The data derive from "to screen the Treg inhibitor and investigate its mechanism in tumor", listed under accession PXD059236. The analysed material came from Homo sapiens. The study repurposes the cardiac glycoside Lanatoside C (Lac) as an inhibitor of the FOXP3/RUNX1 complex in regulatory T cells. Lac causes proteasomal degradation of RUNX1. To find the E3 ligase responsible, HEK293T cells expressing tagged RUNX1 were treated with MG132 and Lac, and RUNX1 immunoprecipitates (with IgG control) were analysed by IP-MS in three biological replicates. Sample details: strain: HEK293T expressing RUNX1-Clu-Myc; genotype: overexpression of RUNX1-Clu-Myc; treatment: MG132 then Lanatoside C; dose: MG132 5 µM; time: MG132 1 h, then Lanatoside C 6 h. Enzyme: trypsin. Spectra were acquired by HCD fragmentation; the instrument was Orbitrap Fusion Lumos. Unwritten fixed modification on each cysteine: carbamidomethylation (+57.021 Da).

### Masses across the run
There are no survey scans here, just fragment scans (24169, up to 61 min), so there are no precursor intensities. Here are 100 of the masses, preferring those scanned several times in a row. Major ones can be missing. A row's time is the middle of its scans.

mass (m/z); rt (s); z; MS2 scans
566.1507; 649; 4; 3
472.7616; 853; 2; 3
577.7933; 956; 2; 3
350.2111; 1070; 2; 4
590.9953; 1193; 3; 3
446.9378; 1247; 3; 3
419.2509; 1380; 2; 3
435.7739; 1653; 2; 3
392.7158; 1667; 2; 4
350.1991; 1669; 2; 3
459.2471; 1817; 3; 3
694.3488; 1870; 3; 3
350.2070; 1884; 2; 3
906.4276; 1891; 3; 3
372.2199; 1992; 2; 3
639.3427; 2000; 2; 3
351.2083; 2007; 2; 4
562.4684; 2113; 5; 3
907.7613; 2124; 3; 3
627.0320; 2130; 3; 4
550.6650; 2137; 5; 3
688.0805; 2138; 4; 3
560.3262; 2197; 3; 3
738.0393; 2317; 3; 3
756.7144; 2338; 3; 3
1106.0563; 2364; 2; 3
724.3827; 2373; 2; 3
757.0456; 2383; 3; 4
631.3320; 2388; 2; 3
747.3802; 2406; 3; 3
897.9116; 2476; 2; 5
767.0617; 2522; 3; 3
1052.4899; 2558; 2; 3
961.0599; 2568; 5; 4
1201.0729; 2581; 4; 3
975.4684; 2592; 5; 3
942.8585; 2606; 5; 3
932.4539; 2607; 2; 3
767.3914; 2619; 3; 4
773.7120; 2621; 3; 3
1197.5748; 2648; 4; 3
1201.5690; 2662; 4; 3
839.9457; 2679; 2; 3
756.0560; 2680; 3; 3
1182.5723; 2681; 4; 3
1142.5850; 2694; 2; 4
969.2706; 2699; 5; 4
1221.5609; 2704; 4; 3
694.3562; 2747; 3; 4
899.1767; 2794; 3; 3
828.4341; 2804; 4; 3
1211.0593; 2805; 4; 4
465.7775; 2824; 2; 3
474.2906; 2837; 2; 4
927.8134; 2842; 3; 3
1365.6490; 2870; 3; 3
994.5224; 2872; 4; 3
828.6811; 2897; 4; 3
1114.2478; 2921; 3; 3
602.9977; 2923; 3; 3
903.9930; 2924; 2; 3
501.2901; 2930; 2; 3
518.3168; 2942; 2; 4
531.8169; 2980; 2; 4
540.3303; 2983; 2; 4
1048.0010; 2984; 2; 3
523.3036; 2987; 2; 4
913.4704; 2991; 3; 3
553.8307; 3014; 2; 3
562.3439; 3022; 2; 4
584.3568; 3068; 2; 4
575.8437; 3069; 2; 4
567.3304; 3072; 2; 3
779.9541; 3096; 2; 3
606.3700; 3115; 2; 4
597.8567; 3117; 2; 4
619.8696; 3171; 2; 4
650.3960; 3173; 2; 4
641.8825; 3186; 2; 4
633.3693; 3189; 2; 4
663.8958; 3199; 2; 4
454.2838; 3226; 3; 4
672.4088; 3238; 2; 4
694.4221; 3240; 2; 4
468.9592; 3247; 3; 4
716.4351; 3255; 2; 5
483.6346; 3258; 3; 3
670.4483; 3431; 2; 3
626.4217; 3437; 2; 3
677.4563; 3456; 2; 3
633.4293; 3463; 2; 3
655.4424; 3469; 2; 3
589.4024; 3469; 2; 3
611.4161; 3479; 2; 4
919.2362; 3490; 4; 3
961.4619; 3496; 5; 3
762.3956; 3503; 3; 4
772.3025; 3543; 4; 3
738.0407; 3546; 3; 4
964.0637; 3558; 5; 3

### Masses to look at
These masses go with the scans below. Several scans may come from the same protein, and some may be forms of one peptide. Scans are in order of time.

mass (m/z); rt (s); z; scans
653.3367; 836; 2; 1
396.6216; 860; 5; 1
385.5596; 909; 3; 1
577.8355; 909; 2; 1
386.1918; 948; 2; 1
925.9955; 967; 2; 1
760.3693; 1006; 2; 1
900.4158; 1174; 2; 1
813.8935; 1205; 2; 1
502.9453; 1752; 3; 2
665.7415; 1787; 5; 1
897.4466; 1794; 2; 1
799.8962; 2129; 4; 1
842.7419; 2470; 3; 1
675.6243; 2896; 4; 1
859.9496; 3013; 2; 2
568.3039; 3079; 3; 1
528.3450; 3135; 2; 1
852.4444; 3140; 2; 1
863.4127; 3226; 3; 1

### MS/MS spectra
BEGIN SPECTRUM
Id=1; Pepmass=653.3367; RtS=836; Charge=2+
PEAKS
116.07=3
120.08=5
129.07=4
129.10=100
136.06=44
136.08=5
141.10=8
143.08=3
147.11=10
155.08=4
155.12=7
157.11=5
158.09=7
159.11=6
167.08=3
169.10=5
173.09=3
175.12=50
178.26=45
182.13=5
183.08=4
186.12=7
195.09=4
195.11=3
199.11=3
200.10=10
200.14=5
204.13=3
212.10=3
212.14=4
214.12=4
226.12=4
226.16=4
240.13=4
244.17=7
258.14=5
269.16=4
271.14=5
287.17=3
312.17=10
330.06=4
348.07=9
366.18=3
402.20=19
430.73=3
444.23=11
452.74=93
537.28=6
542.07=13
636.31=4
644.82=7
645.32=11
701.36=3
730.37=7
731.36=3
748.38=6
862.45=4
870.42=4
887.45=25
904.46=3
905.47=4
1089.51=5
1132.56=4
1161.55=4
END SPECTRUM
Peaks accounted for:
- y1 +R, 175.12
- y4 +FTN, 537.28
- y7++ +PNR, 452.74
- b2 +KA, 200.14
- b3 +S, 287.17
- b4 +D, 402.20
- y1-H2O, 157.11
- y1-NH3, 158.09
- y7-NH3, 887.45
- y7-NH3++, 444.23
- y9-NH3, 1089.51
- b2-H2O, 182.13
- b3-H2O, 269.16
- p-NH3++, 644.82
- int(PNRFTN), 730.37
- immonium F, 120.08
- p-NH3++ 13C, 645.32
Possible peptides:
* KASDPNRFTNR - 99%

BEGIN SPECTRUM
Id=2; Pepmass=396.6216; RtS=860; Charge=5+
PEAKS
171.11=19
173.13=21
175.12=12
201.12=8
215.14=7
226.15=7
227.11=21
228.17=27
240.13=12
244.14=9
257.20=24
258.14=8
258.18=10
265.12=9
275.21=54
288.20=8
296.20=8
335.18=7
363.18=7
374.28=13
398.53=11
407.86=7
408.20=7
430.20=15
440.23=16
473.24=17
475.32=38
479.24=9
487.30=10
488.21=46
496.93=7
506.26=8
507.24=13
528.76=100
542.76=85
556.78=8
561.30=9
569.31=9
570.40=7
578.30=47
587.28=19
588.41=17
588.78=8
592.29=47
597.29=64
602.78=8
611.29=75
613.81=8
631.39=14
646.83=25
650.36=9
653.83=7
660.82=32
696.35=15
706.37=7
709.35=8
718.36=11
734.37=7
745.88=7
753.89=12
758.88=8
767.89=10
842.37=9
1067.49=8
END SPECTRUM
Peaks accounted for:
- y2 +KK, 275.21
- y3 +V, 374.28
- y4 +T, 475.32
- y5 +L, 588.41
- b2 +AV, 171.11
- b3 +S, 258.14
- b11++, 592.29
- b13++ +AH, 696.35
- y2-H2O, 257.20
- y2-NH3, 258.18
- y5-H2O, 570.40
- b3-H2O, 240.13
- int(PGAH), 363.18
- int(SRED), 488.21
Possible peptides:
* AVSREDSQRPGAHLTVKK - 90%

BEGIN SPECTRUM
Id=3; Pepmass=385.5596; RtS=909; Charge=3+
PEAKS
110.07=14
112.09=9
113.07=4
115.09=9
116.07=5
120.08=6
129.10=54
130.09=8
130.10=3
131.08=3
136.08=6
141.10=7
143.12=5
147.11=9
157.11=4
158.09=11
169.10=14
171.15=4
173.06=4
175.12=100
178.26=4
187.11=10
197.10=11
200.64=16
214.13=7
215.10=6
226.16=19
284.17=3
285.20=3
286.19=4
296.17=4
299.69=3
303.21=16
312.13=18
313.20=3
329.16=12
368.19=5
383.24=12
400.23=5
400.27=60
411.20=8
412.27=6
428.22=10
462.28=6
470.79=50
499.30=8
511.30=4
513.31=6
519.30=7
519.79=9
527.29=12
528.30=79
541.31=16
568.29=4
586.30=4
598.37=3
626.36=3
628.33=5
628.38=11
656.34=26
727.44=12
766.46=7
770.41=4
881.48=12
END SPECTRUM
Peaks accounted for:
- y1 +R, 175.12
- y2 +K, 303.21
- y3 +P, 400.27
- y3++, 200.64
- y5 +VE, 628.38
- y6 +V, 727.44
- y8++ +GR, 470.79
- y9++ +D, 528.30
- b2 +VD, 215.10
- b4 +GR, 428.22
- b5 +V, 527.29
- b6 +V, 626.36
- y1-H2O, 157.11
- y1-NH3, 158.09
- y2-H2O, 285.20
- y2-NH3, 286.19
- y3-NH3, 383.24
- y4-H2O, 511.30
- y8-NH3++, 462.28
- y9-H2O++, 519.30
- y9-NH3++, 519.79
- b4-NH3, 411.20
- a2, 187.11
- a4, 400.23
- a5, 499.30
- a6, 598.37
- int(DG), 173.06
- int(GR), 214.13
- int(PK), 226.16
- int(GRV), 313.20
- int(DGR), 329.16
- int(GRVV), 412.27
- immonium R-NH3, 112.09
Possible peptides:
* VDGRVVEPKR - 99%

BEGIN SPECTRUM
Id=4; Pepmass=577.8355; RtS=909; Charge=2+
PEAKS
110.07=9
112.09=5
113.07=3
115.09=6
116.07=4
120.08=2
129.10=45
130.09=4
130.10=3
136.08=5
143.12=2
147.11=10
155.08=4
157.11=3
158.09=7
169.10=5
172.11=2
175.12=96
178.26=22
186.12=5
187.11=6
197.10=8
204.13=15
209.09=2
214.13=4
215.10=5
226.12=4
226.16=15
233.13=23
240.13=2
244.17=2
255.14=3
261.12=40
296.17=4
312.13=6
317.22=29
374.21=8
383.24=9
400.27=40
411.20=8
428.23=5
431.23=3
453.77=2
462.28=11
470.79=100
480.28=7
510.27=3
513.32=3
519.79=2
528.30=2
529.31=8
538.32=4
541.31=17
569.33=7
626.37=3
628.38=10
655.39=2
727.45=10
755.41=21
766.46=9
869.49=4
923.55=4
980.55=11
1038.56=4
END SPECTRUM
Same neutral mass as scan 3, in a different charge state and at about the same time. Shared peaks include that scan's b4, b6, y1, y3, y5, y6, y8++ and y9++.
Peaks accounted for:
- y1 +R, 175.12
- y3 +PK, 400.27
- y4 +E, 529.31
- y5 +V, 628.38
- y6 +V, 727.45
- y8++ +GR, 470.79
- y9++ +D, 528.30
- b2 +VD, 215.10
- b4 +GR, 428.23
- b6 +VV, 626.37
- b7 +E, 755.41
- b9 +PK, 980.55
- y1-H2O, 157.11
- y1-NH3, 158.09
- y3-NH3, 383.24
- y8-NH3, 923.55
- y8-NH3++, 462.28
- y9-NH3, 1038.56
- y9-NH3++, 519.79
- b4-NH3, 411.20
- b5-NH3, 510.27
- b5-H2O++, 255.14
- a2, 187.11
- p-NH3++, 569.33
- int(GR), 214.13
- int(PK), 226.16
- immonium R-NH3, 112.09
Possible peptides:
* VDGRVVEPKR - 99%

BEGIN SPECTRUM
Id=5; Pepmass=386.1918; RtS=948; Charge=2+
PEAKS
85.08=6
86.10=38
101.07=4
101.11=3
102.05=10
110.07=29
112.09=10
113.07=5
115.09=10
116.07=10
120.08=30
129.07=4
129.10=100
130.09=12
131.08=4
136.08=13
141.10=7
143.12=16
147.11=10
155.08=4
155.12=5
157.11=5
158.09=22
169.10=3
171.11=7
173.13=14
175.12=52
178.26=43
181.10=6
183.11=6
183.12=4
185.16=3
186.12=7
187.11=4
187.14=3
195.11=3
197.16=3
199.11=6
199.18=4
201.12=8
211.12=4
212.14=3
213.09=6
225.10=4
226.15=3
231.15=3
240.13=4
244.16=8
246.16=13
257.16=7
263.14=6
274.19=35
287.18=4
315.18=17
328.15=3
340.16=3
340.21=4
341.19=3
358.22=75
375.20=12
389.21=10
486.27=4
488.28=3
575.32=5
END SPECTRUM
Peaks accounted for: none
Possible peptides: no confident match

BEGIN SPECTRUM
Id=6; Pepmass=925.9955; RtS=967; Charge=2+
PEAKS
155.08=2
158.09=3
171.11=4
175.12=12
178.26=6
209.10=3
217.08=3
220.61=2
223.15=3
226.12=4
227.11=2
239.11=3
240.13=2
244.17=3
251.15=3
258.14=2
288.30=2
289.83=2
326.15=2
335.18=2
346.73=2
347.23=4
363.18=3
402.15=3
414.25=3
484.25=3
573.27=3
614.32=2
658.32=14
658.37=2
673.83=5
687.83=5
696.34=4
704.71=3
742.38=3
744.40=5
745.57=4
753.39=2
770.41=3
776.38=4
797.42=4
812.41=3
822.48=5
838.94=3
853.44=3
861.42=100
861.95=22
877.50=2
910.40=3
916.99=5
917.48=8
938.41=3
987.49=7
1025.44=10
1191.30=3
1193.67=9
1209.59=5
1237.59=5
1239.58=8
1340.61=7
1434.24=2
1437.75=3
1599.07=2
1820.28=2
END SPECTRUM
Compared with scan 2, the neutral mass is about 128.10 Da lighter. The peaks in common include scan 2's b2, b3 and b13++. Moved by the same mass: scan 2's y4 to 347.23 (y3 here).
Peaks accounted for:
- y3 +TVK, 347.23
- y8, 822.48
- y11 +SQR, 1193.67
- y13 +ED, 1437.75
- b2 +AV, 171.11
- b3 +S, 258.14
- b4 +R, 414.25
- b6 +ED, 658.32
- b13++, 696.34
- b3-H2O, 240.13
- b12-NH3, 1237.59
- b13-NH3++, 687.83
- p-H2O++, 916.99
- p-NH3++, 917.48
- int(PGA), 226.12
- int(PGAH), 363.18
Possible peptides:
* AVSREDSQRPGAHLTVK - 90%

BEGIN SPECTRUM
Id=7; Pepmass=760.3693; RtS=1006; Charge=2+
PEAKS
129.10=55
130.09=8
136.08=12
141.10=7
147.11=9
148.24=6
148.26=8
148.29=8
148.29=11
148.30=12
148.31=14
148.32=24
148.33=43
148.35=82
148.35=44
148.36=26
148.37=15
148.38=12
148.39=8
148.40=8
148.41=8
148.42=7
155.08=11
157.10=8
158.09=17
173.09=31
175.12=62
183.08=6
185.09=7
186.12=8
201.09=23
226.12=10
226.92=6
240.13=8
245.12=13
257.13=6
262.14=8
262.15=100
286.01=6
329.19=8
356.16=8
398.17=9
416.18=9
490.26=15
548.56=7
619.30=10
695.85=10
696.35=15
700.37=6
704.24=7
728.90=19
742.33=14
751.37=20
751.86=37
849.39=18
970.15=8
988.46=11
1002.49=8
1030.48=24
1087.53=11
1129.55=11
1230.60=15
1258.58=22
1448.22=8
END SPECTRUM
Peaks accounted for:
- y1 +R, 175.12
- y2 +S, 262.15
- y4 +VE, 490.26
- y5 +E, 619.30
- y7 +TE, 849.39
- y13++, 695.85
- b2 +EA, 201.09
- b5 +AGS, 416.18
- b10, 1030.48
- b11 +V, 1129.55
- b12 +E, 1258.58
- y1-NH3, 158.09
- y2-NH3, 245.12
- y8-NH3, 988.46
- y9-NH3, 1087.53
- y11-H2O, 1230.60
- b2-H2O, 183.08
- b5-H2O, 398.17
- a2, 173.09
- a10, 1002.49
- p-H2O++, 751.37
- y13++ 13C, 696.35
Possible peptides:
* EAAGSVRTEEVESR - 99%

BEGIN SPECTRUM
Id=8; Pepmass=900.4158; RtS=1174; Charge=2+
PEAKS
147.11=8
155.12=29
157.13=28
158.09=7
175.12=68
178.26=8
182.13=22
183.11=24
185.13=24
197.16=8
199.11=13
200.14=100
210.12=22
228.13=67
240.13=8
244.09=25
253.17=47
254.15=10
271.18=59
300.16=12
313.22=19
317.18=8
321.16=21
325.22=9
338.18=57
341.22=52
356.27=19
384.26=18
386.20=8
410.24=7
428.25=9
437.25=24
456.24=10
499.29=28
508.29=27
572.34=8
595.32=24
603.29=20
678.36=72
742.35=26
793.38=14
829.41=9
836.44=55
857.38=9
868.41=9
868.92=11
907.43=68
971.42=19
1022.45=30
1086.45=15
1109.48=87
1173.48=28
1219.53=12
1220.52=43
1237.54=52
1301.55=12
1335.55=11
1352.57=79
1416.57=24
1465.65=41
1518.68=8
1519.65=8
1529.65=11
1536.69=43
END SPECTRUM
Peaks accounted for:
- y1 +R, 175.12
- y2 +Y, 338.18
- y3 +V, 437.25
- y4 +A, 508.29
- y5 +S, 595.32
- y6 +M(+15.99), 742.35
- y7 +D, 857.38
- y8 +N, 971.42
- y9 +D, 1086.45
- y10 +S, 1173.48
- y11 +Q, 1301.55
- y12 +D, 1416.57
- y13 +L, 1529.65
- b2 +AK, 200.14
- b3 +A, 271.18
- b4 +L, 384.26
- b5 +D, 499.29
- y1-NH3, 158.09
- y2-NH3, 321.16
- y6-CH4SO, 678.36
- y7-CH4SO, 793.38
- y8-CH4SO, 907.43
- y9-CH4SO, 1022.45
- y10-CH4SO, 1109.48
- y11-CH4SO, 1237.54
- y12-CH4SO, 1352.57
- y13-CH4SO, 1465.65
- y14-CH4SO, 1536.69
- b2-H2O, 182.13
- b2-NH3, 183.11
- b3-H2O, 253.17
- b3-NH3, 254.15
- a4, 356.27
- p-CH4SO++, 868.41
- int(ALD), 300.16
- int(KAL), 313.22
- int(KALD), 428.25
- p-CH4SO++ 13C, 868.92
Possible peptides:
* AKALDQSDNDM(+15.99)SAVYR - 99%

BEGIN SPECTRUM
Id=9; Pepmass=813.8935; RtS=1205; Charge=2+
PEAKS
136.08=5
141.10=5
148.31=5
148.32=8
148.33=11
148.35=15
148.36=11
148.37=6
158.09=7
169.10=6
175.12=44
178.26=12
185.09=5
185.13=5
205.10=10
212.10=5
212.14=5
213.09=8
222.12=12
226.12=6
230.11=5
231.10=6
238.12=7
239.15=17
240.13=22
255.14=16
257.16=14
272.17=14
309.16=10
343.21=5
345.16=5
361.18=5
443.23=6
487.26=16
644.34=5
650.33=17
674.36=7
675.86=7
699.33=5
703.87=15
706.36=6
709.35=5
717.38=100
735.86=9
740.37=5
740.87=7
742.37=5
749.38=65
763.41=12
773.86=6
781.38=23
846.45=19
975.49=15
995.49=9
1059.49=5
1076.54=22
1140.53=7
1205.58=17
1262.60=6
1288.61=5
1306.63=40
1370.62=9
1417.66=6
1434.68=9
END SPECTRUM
Peaks accounted for:
- y1 +R, 175.12
- y2 +P, 272.17
- y3 +A, 343.21
- y5 +GS, 487.26
- y6 +Y, 650.33
- y7 +L, 763.41
- y12, 1370.62
- b2 +KQ, 257.16
- b9, 1140.53
- y1-NH3, 158.09
- y2-NH3, 255.14
- y8-CH4SO, 846.45
- y9-CH4SO, 975.49
- y10-CH4SO, 1076.54
- y11-CH4SO, 1205.58
- y12-CH4SO, 1306.63
- y13-CH4SO, 1434.68
- b2-H2O, 239.15
- b2-NH3, 240.13
- b6-H2O, 699.33
- immonium Y, 136.08
Possible peptides:
* KQTETEM(+15.99)LYGSAPR - 99%

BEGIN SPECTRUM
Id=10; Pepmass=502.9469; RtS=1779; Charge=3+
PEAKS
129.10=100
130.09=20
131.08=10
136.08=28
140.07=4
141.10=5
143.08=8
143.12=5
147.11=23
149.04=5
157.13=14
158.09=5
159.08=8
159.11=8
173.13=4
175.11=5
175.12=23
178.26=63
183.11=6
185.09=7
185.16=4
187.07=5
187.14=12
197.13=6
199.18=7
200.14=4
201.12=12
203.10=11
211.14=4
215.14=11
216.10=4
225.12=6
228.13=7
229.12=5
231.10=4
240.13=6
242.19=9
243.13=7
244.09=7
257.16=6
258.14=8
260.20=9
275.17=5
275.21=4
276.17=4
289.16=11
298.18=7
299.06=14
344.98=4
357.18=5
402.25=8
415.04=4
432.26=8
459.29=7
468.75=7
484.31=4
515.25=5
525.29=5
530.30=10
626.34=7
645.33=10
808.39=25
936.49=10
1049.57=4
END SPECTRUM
Peaks accounted for:
- y1 +R, 175.12
- y3 +GG, 289.16
- y4 +L, 402.25
- y5 +Q, 530.30
- y6 +D, 645.33
- y7 +Y, 808.39
- y8 +K, 936.49
- y8++, 468.75
- y9 +L, 1049.57
- y9++, 525.29
- y11++ +TT, 626.34
- b2 +AA, 143.08
- y1-NH3, 158.09
- int(LGG), 228.13
- int(DQL), 357.18
- immonium Y, 136.08
Possible peptides:
* AAITTLKYDQLGGR - 99%

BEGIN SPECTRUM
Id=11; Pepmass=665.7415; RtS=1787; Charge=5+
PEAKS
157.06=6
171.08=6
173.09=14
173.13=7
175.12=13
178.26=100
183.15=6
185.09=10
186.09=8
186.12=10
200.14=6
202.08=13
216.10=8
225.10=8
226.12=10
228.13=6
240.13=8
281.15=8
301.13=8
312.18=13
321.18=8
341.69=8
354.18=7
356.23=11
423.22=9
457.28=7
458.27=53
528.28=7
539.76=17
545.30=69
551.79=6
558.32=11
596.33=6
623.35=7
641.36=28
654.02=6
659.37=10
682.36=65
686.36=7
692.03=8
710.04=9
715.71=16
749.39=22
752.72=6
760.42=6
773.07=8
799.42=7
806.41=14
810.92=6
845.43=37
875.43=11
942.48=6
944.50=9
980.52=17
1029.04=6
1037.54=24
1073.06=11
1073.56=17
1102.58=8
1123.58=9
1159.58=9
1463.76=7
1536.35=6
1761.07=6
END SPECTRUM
Peaks accounted for:
- y1 +R, 175.12
- y4 +PVS, 458.27
- y5 +S, 545.30
- y6 +H, 682.36
- y6++, 341.69
- y7 +Y, 845.43
- y7++, 423.22
- y8 +V, 944.50
- y11 +GGT, 1159.58
- y18++, 980.52
- y18+++, 654.02
- y19++ +N, 1037.54
- y19+++, 692.03
- y20++ +A, 1073.06
- y20+++, 715.71
- y21++ +T, 1123.58
- y21+++, 749.39
- y22+++ +A, 773.07
- b3 +KLN, 356.23
- b4 +T, 457.28
- b5 +T, 558.32
- b6 +T, 659.37
- b7 +M(+15.99), 806.41
- b10++ +SNA, 539.76
- y5-NH3, 528.28
- b6-H2O, 641.36
- b6-H2O++, 321.18
- b8-H2O, 875.43
- int(AT), 173.09
- int(SP), 185.09
- int(NA), 186.09
- int(LN-CO), 200.14
- int(SN), 202.08
- int(NT), 216.10
- int(HS), 225.10
- int(LN), 228.13
- int(YH), 301.13
- y20++ 13C, 1073.56
Possible peptides:
* KLNTTTM(+15.99)SNATANSSIRPIFGGTVYHSPVSR at M+1 - 98%

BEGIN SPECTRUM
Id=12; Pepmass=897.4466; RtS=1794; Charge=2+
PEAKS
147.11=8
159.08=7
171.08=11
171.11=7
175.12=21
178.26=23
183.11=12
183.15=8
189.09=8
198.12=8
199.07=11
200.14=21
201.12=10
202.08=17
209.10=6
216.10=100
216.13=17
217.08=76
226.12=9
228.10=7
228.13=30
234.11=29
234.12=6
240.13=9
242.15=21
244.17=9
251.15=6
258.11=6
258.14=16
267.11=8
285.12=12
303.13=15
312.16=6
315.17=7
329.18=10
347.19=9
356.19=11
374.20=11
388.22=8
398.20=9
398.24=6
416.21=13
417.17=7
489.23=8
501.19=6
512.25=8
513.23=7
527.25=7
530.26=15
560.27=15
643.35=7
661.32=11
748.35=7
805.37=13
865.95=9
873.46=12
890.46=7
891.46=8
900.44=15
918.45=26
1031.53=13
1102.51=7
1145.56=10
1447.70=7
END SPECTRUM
Peaks accounted for:
- y2 +QS, 234.11
- y3 +I, 347.19
- b2 +AS, 159.08
- b4 +KS, 374.20
- b5 +D, 489.23
- b6 +A, 560.27
- b7 +T, 661.32
- b8 +S, 748.35
- b9 +G, 805.37
- b10 +I, 918.45
- b11 +L, 1031.53
- b15, 1447.70
- y2-H2O, 216.10
- y2-NH3, 217.08
- y3-H2O, 329.18
- b4-H2O, 356.19
- b10-H2O, 900.44
- a10, 890.46
- int(TS-H2O), 171.08
- int(GI), 171.11
- int(TS), 189.09
- int(SK-H2O), 198.12
- int(LN-CO), 200.14
- int(NS), 202.08
- int(SK), 216.13
- int(LN), 228.13
- int(SGI-H2O), 240.13
- int(IQ), 242.15
- int(SGI), 258.14
- int(NST-H2O), 285.12
- int(NST), 303.13
- int(LNS), 315.17
- int(GILN), 398.24
- int(LNST), 416.21
- int(NSTN), 417.17
- a10 13C, 891.46
Possible peptides:
* ASKSDATSGILNSTNIQS - 99%

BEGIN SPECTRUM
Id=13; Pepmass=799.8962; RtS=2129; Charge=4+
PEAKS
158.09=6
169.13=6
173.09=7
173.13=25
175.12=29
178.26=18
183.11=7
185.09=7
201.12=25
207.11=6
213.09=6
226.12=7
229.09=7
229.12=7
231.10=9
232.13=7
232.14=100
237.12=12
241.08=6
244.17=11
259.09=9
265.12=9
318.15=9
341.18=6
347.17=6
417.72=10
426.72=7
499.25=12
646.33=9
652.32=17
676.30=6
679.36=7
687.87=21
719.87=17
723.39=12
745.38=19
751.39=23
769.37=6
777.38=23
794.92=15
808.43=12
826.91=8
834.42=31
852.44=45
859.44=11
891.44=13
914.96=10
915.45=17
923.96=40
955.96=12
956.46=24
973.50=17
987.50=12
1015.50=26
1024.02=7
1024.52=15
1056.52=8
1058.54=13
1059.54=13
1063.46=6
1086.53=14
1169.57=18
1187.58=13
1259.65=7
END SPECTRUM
Peaks accounted for:
- y1 +R, 175.12
- y2 +G, 232.14
- y3 +D, 347.17
- y13++, 719.87
- y14++ +D, 777.38
- y15++ +V, 826.91
- y16++ +E, 891.44
- y17++ +E, 955.96
- b6, 652.32
- b7 +V, 751.39
- b8 +T, 852.44
- b8++, 426.72
- b9 +Y, 1015.50
- b10 +A, 1086.53
- b11 +T, 1187.58
- y1-NH3, 158.09
- y13-CH4SO++, 687.87
- y14-CH4SO++, 745.38
- y15-CH4SO++, 794.92
- y16-CH4SO++, 859.44
- y17-CH4SO++, 923.96
- b6-NH3++, 318.15
- b8-H2O, 834.42
- b8-H2O++, 417.72
- b9-H2O++, 499.25
- b11-H2O, 1169.57
- a7, 723.39
- a9, 987.50
- a10, 1058.54
- int(AT), 173.09
- int(VT-CO), 173.13
- int(VT-H2O), 183.11
- int(VT), 201.12
- int(VE), 229.12
- int(EE-CO), 231.10
- int(TY-CO), 237.12
- int(EE-H2O), 241.08
- int(EE), 259.09
- int(TY), 265.12
- y17++ 13C, 956.46
- a10 13C, 1059.54
Possible peptides:
* SRGFGFVTYATVEEVDAAM(+15.99)NARPHKVDGR - 99%

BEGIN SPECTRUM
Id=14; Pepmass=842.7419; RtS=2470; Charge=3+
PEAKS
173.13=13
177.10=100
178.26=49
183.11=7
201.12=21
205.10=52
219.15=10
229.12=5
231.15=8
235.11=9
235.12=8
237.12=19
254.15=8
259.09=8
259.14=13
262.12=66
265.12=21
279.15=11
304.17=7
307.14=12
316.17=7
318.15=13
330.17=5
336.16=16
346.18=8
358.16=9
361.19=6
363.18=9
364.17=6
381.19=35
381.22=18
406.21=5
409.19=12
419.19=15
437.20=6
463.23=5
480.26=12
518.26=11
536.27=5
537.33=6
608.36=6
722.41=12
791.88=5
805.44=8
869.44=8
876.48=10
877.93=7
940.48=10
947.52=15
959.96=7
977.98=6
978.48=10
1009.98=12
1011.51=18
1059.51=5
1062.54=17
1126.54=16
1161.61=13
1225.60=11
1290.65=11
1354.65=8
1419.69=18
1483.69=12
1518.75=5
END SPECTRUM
Peaks accounted for:
- y3 +PHK, 381.22
- y4 +R, 537.33
- y5 +A, 608.36
- y6 +N, 722.41
- y7 +M(+15.99), 869.44
- y8 +A, 940.48
- y9 +A, 1011.51
- y10 +D, 1126.54
- y11 +V, 1225.60
- y12 +E, 1354.65
- y13 +E, 1483.69
- y14++ +V, 791.88
- y16++ +AT, 877.93
- y18++ +TY, 1009.98
- y19++ +V, 1059.51
- b2 +GF, 205.10
- b3 +G, 262.12
- b4 +F, 409.19
- y7-CH4SO, 805.44
- y8-CH4SO, 876.48
- y9-CH4SO, 947.52
- y10-CH4SO, 1062.54
- y11-CH4SO, 1161.61
- y12-CH4SO, 1290.65
- y13-CH4SO, 1419.69
- y14-CH4SO, 1518.75
- y18-CH4SO++, 977.98
- a2, 177.10
- a4, 381.19
- int(VT-CO), 173.13
- int(VT-H2O), 183.11
- int(VT), 201.12
- int(VE), 229.12
- int(YA), 235.11
- int(PH), 235.12
- int(TY-CO), 237.12
- int(EE), 259.09
- int(TY), 265.12
- int(GFV), 304.17
- int(TYA-H2O), 318.15
- int(TVE), 330.17
- int(TYA), 336.16
- int(VEE), 358.16
- int(TYAT), 437.20
- y18-CH4SO++ 13C, 978.48
Possible peptides:
* GFGFVTYATVEEVDAAM(+15.99)NARPHK - 99%

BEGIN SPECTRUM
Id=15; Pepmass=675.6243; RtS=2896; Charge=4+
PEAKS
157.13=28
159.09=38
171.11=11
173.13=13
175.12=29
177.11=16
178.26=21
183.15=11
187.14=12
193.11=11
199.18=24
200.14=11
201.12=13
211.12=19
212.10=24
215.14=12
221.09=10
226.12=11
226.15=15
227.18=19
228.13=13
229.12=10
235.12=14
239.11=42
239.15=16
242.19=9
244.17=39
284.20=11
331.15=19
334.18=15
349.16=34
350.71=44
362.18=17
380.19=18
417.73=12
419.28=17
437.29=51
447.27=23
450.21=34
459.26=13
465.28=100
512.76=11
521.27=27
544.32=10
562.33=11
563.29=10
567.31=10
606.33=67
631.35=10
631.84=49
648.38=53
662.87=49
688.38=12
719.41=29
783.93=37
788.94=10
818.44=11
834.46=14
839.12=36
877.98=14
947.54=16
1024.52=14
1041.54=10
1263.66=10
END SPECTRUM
Peaks accounted for:
- y1 +R, 175.12
- y5++, 350.71
- y8 +PED, 1041.54
- y8++, 521.27
- y10++ +GI, 606.33
- y11++ +I, 662.87
- y12++ +L, 719.41
- y13++ +E, 783.93
- y20+++, 839.12
- b7, 834.46
- b7++, 417.73
- b8 +I, 947.54
- b9++ +W, 567.31
- b10++ +E, 631.84
- b11++ +L, 688.38
- b11+++, 459.26
- y8-NH3, 1024.52
- y8-NH3++, 512.76
- a2, 157.13
- int(LIG), 284.20
- immonium W, 159.09
Possible peptides:
* ALNHLREIWELIGIPEDQRLQR - 90%

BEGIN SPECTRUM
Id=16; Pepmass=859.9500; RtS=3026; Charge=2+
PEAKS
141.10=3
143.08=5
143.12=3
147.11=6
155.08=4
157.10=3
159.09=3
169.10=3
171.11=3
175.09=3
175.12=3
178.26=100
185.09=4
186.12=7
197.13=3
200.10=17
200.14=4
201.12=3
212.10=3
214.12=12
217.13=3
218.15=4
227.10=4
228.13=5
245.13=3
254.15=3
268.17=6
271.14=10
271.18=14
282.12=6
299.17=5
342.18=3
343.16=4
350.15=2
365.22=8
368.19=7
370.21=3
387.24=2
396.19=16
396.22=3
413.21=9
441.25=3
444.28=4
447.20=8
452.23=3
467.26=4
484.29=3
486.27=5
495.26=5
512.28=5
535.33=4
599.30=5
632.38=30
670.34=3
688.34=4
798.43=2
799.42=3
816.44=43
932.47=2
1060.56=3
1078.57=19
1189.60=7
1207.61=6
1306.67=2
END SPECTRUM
Peaks accounted for:
- y1 +K, 147.11
- y2 +A, 218.15
- y3 +F, 365.22
- y5 +GL, 535.33
- y6 +P, 632.38
- y9 +PFW(+15.99), 1078.57
- y10 +E, 1207.61
- y11 +V, 1306.67
- b2 +AA, 143.08
- b3 +G, 200.10
- b4 +V, 299.17
- b5 +N, 413.21
- b6 +V, 512.28
- y2-H2O, 200.14
- y2-NH3, 201.12
- y10-H2O, 1189.60
- b5-NH3, 396.19
- b6-NH3, 495.26
- a4, 271.18
- a6, 484.29
- int(AGV), 228.13
- int(PGL), 268.17
- int(GVN), 271.14
- int(AGVN), 342.18
- int(NVE), 343.16
- int(GVNV), 370.21
- int(PFW(+15.99)), 447.20
- int(PGLFA), 486.27
- immonium W, 159.09
Possible peptides:
* AAGVNVEPFW(+15.99)PGLFAK - 70%
* another sequence or form - 30%

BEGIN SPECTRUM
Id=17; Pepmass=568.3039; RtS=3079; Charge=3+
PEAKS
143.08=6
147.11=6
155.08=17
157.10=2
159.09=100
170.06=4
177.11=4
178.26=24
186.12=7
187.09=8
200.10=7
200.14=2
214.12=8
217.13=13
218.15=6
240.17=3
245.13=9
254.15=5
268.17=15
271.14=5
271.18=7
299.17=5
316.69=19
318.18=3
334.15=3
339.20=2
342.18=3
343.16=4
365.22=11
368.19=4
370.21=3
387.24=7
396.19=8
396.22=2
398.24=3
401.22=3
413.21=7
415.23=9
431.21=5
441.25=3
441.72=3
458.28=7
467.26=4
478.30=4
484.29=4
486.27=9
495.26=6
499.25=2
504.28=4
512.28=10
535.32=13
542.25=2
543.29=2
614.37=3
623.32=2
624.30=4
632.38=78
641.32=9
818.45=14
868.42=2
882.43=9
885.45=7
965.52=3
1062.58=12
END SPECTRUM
Peaks accounted for:
- y1 +K, 147.11
- y2 +A, 218.15
- y3 +F, 365.22
- y4 +L, 478.30
- y5 +G, 535.32
- y5++, 268.17
- y6 +P, 632.38
- y6++, 316.69
- y7 +W, 818.45
- y8 +F, 965.52
- y9 +P, 1062.58
- b2 +AA, 143.08
- b3 +G, 200.10
- b4 +V, 299.17
- b5 +N, 413.21
- b6 +V, 512.28
- b7 +E, 641.32
- b9 +PF, 885.45
- y2-H2O, 200.14
- y7-NH3++, 401.22
- b5-NH3, 396.19
- b6-NH3, 495.26
- b7-H2O, 623.32
- b7-NH3, 624.30
- b9-NH3, 868.42
- a4, 271.18
- a6, 484.29
- int(PG), 155.08
- int(GV), 157.10
- int(VN-CO), 186.12
- int(VN), 214.12
- int(PF-CO), 217.13
- int(PF), 245.13
- int(GVN), 271.14
- int(GLF), 318.18
- int(FW), 334.15
- int(AGVN), 342.18
- int(NVE), 343.16
- int(GVNV), 370.21
- int(PGLF), 415.23
- int(PFW), 431.21
- int(PGLFA), 486.27
- immonium W, 159.09
Possible peptides:
* AAGVNVEPFWPGLFAK - 99%

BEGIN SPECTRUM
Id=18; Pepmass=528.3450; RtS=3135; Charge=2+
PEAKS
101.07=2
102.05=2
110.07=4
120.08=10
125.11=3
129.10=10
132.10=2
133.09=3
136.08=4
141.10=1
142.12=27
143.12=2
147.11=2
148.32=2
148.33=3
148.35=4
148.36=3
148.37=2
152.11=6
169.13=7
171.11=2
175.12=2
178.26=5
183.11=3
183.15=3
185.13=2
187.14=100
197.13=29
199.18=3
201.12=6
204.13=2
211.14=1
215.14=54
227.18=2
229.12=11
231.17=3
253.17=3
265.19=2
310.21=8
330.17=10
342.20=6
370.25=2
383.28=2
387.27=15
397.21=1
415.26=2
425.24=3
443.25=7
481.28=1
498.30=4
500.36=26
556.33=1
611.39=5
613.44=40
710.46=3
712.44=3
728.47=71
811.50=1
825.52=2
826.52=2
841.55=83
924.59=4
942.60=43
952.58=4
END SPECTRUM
Peaks accounted for:
- y1 +L, 132.10
- y2 +V, 231.17
- y3 +R, 387.27
- y4 +I, 500.36
- y5 +L, 613.44
- y6 +D, 728.47
- y7 +L, 841.55
- y8 +T, 942.60
- b2 +IT, 215.14
- b4 +LD, 443.25
- b5 +L, 556.33
- b7 +IR, 825.52
- b8 +V, 924.59
- y3-NH3, 370.25
- y6-H2O, 710.46
- b2-H2O, 197.13
- b3-H2O, 310.21
- b4-H2O, 425.24
- a2, 187.14
- a4, 415.26
- int(LI-CO), 199.18
- int(LD-CO), 201.12
- int(LI), 227.18
- int(LD), 229.12
- int(TLD), 330.17
- int(LDL), 342.20
- int(LIR), 383.28
- int(DLIR), 498.30
Possible peptides:
* ITLDLIRVL - 99%

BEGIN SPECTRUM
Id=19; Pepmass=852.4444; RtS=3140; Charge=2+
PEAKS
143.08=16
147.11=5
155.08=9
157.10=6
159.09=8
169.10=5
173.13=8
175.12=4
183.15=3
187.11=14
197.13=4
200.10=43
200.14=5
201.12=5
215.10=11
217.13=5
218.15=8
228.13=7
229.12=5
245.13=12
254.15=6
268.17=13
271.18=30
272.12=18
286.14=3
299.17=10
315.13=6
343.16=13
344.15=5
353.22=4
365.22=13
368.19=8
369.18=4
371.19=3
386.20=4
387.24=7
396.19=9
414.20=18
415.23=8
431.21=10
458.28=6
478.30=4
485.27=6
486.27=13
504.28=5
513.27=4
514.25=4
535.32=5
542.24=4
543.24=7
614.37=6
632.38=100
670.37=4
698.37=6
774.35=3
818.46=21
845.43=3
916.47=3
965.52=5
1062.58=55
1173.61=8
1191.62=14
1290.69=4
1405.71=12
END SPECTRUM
Against scan 17, the neutral mass is about 0.98 Da heavier. The peaks in common include scan 17's y2, y3, y4, y5, y6, y7, y8 and y9. Shifted by that mass: scan 17's b5 to 414.20, b6 to 513.27.
Peaks accounted for:
- y1 +K, 147.11
- y2 +A, 218.15
- y3 +F, 365.22
- y4 +L, 478.30
- y5 +G, 535.32
- y6 +P, 632.38
- y7 +W, 818.46
- y8 +F, 965.52
- y9 +P, 1062.58
- y10 +E, 1191.62
- y11 +V, 1290.69
- y12 +N(+0.98), 1405.71
- b2 +AA, 143.08
- b3 +G, 200.10
- b4 +V, 299.17
- b5 +N(+0.98), 414.20
- b6 +V, 513.27
- y2-H2O, 200.14
- y2-NH3, 201.12
- y10-H2O, 1173.61
- b5-H2O, 396.19
- a4, 271.18
- a5, 386.20
- a6, 485.27
- int(PG), 155.08
- int(GV), 157.10
- int(VN(+0.98)-CO), 187.11
- int(VN(+0.98)), 215.10
- int(PF-CO), 217.13
- int(AGV), 228.13
- int(VE), 229.12
- int(PF), 245.13
- int(PGL), 268.17
- int(GVN(+0.98)), 272.12
- int(AGVN(+0.98)), 343.16
- int(N(+0.98)VE), 344.15
- int(GVN(+0.98)V), 371.19
- int(PGLF), 415.23
- int(PFW), 431.21
- int(PGLFA), 486.27
- int(PFWPGL), 698.37
- immonium W, 159.09
Possible peptides:
* AAGVN(+0.98)VEPFWPGLFAK - 99%

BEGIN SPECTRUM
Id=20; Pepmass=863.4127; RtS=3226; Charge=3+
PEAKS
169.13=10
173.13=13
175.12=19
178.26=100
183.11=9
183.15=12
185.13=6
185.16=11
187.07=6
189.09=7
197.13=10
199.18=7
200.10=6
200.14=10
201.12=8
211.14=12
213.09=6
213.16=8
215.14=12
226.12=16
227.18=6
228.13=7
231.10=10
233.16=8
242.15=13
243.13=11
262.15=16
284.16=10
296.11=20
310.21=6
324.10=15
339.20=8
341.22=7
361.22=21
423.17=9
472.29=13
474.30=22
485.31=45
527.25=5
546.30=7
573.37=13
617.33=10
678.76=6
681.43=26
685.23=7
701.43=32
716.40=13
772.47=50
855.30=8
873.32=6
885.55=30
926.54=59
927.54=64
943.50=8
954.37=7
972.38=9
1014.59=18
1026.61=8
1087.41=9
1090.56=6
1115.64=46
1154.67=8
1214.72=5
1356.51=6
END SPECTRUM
Peaks accounted for:
- y1 +R, 175.12
- y2 +S, 262.15
- y3 +V, 361.22
- y4 +I, 474.30
- y5 +V, 573.37
- y6 +Q, 701.43
- y7 +A, 772.47
- y8 +L, 885.55
- y9 +E, 1014.59
- y10 +T, 1115.64
- y11 +V, 1214.72
- b2 +CY, 324.10
- b3 +V, 423.17
- b5 +DM(+15.99), 685.23
- b7 +ST, 873.32
- b8 +V, 972.38
- b9 +D, 1087.41
- y18-H2O++, 943.50
- b7-H2O, 855.30
- b8-H2O, 954.37
- b12-H2O, 1356.51
- a2, 296.11
- int(QVI), 341.22
Possible peptides:
* CYVDM(+15.99)STVDADTVTELAQVIVSR - 99%
Probably mixed in: TSIEDQDELSSLLQVPLVAGTVNR, 3+, precursor 862.12. Ions: b2 189.09, y5 546.30, y6 617.33, y7 716.40, y9 926.54

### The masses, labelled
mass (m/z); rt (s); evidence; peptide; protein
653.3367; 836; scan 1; KASDPNRFTNR; PRC1
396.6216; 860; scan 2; AVSREDSQRPGAHLTVKK; HNRNPA1 (or a close relative)
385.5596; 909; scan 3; VDGRVVEPKR; HNRNPA1 (or a close relative)
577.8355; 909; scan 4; VDGRVVEPKR; HNRNPA1 (or a close relative)
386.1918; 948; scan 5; unknown; -
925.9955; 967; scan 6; AVSREDSQRPGAHLTVK; HNRNPA1 (or a close relative)
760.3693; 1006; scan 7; EAAGSVRTEEVESR; GPATCH4
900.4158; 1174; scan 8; AKALDQSDNDM(+15.99)SAVYR; GLYR1
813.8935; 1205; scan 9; KQTETEM(+15.99)LYGSAPR; PRC1
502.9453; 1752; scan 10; AAITTLKYDQLGGR; WDR3
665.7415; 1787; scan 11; KLNTTTM(+15.99)SNATANSSIRPIFGGTVYHSPVSR at M+1; PRC1
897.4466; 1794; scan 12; ASKSDATSGILNSTNIQS; PRC1
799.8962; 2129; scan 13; SRGFGFVTYATVEEVDAAM(+15.99)NARPHKVDGR; HNRNPA1 (or a close relative)
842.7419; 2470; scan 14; GFGFVTYATVEEVDAAM(+15.99)NARPHK; HNRNPA1 (or a close relative)
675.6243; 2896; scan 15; ALNHLREIWELIGIPEDQRLQR; PRC1
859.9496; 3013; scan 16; AAGVNVEPFW(+15.99)PGLFAK (uncertain); RPLP1, if the peptide is right
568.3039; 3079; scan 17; AAGVNVEPFWPGLFAK; RPLP1
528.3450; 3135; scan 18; ITLDLIRVL; SRBD1
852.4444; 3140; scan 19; AAGVN(+0.98)VEPFWPGLFAK; RPLP1
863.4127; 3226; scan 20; CYVDM(+15.99)STVDADTVTELAQVIVSR; GLYR1

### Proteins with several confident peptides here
- Scans 1, 9, 11, 12 and 15: 5 peptides of Protein regulator of cytokinesis 1 (PRC1, O43663). These scans cover residues 18-39, 371-381, 456-469, 487-517 and 603-620 of its 620 residues.
- Scans 2, 3, 4, 6, 13 and 14: 5 peptides of Heterogeneous nuclear ribonucleoprotein A1 (HNRNPA1, P09651). These scans cover residues 54-106 of its 372 residues. Each could also come from a close relative.
- Scans 8 and 20: 2 peptides of Cytokine-like nuclear factor N-PAC (GLYR1, Q49A26). These scans cover residues 356-378 and 534-549 of its 553 residues.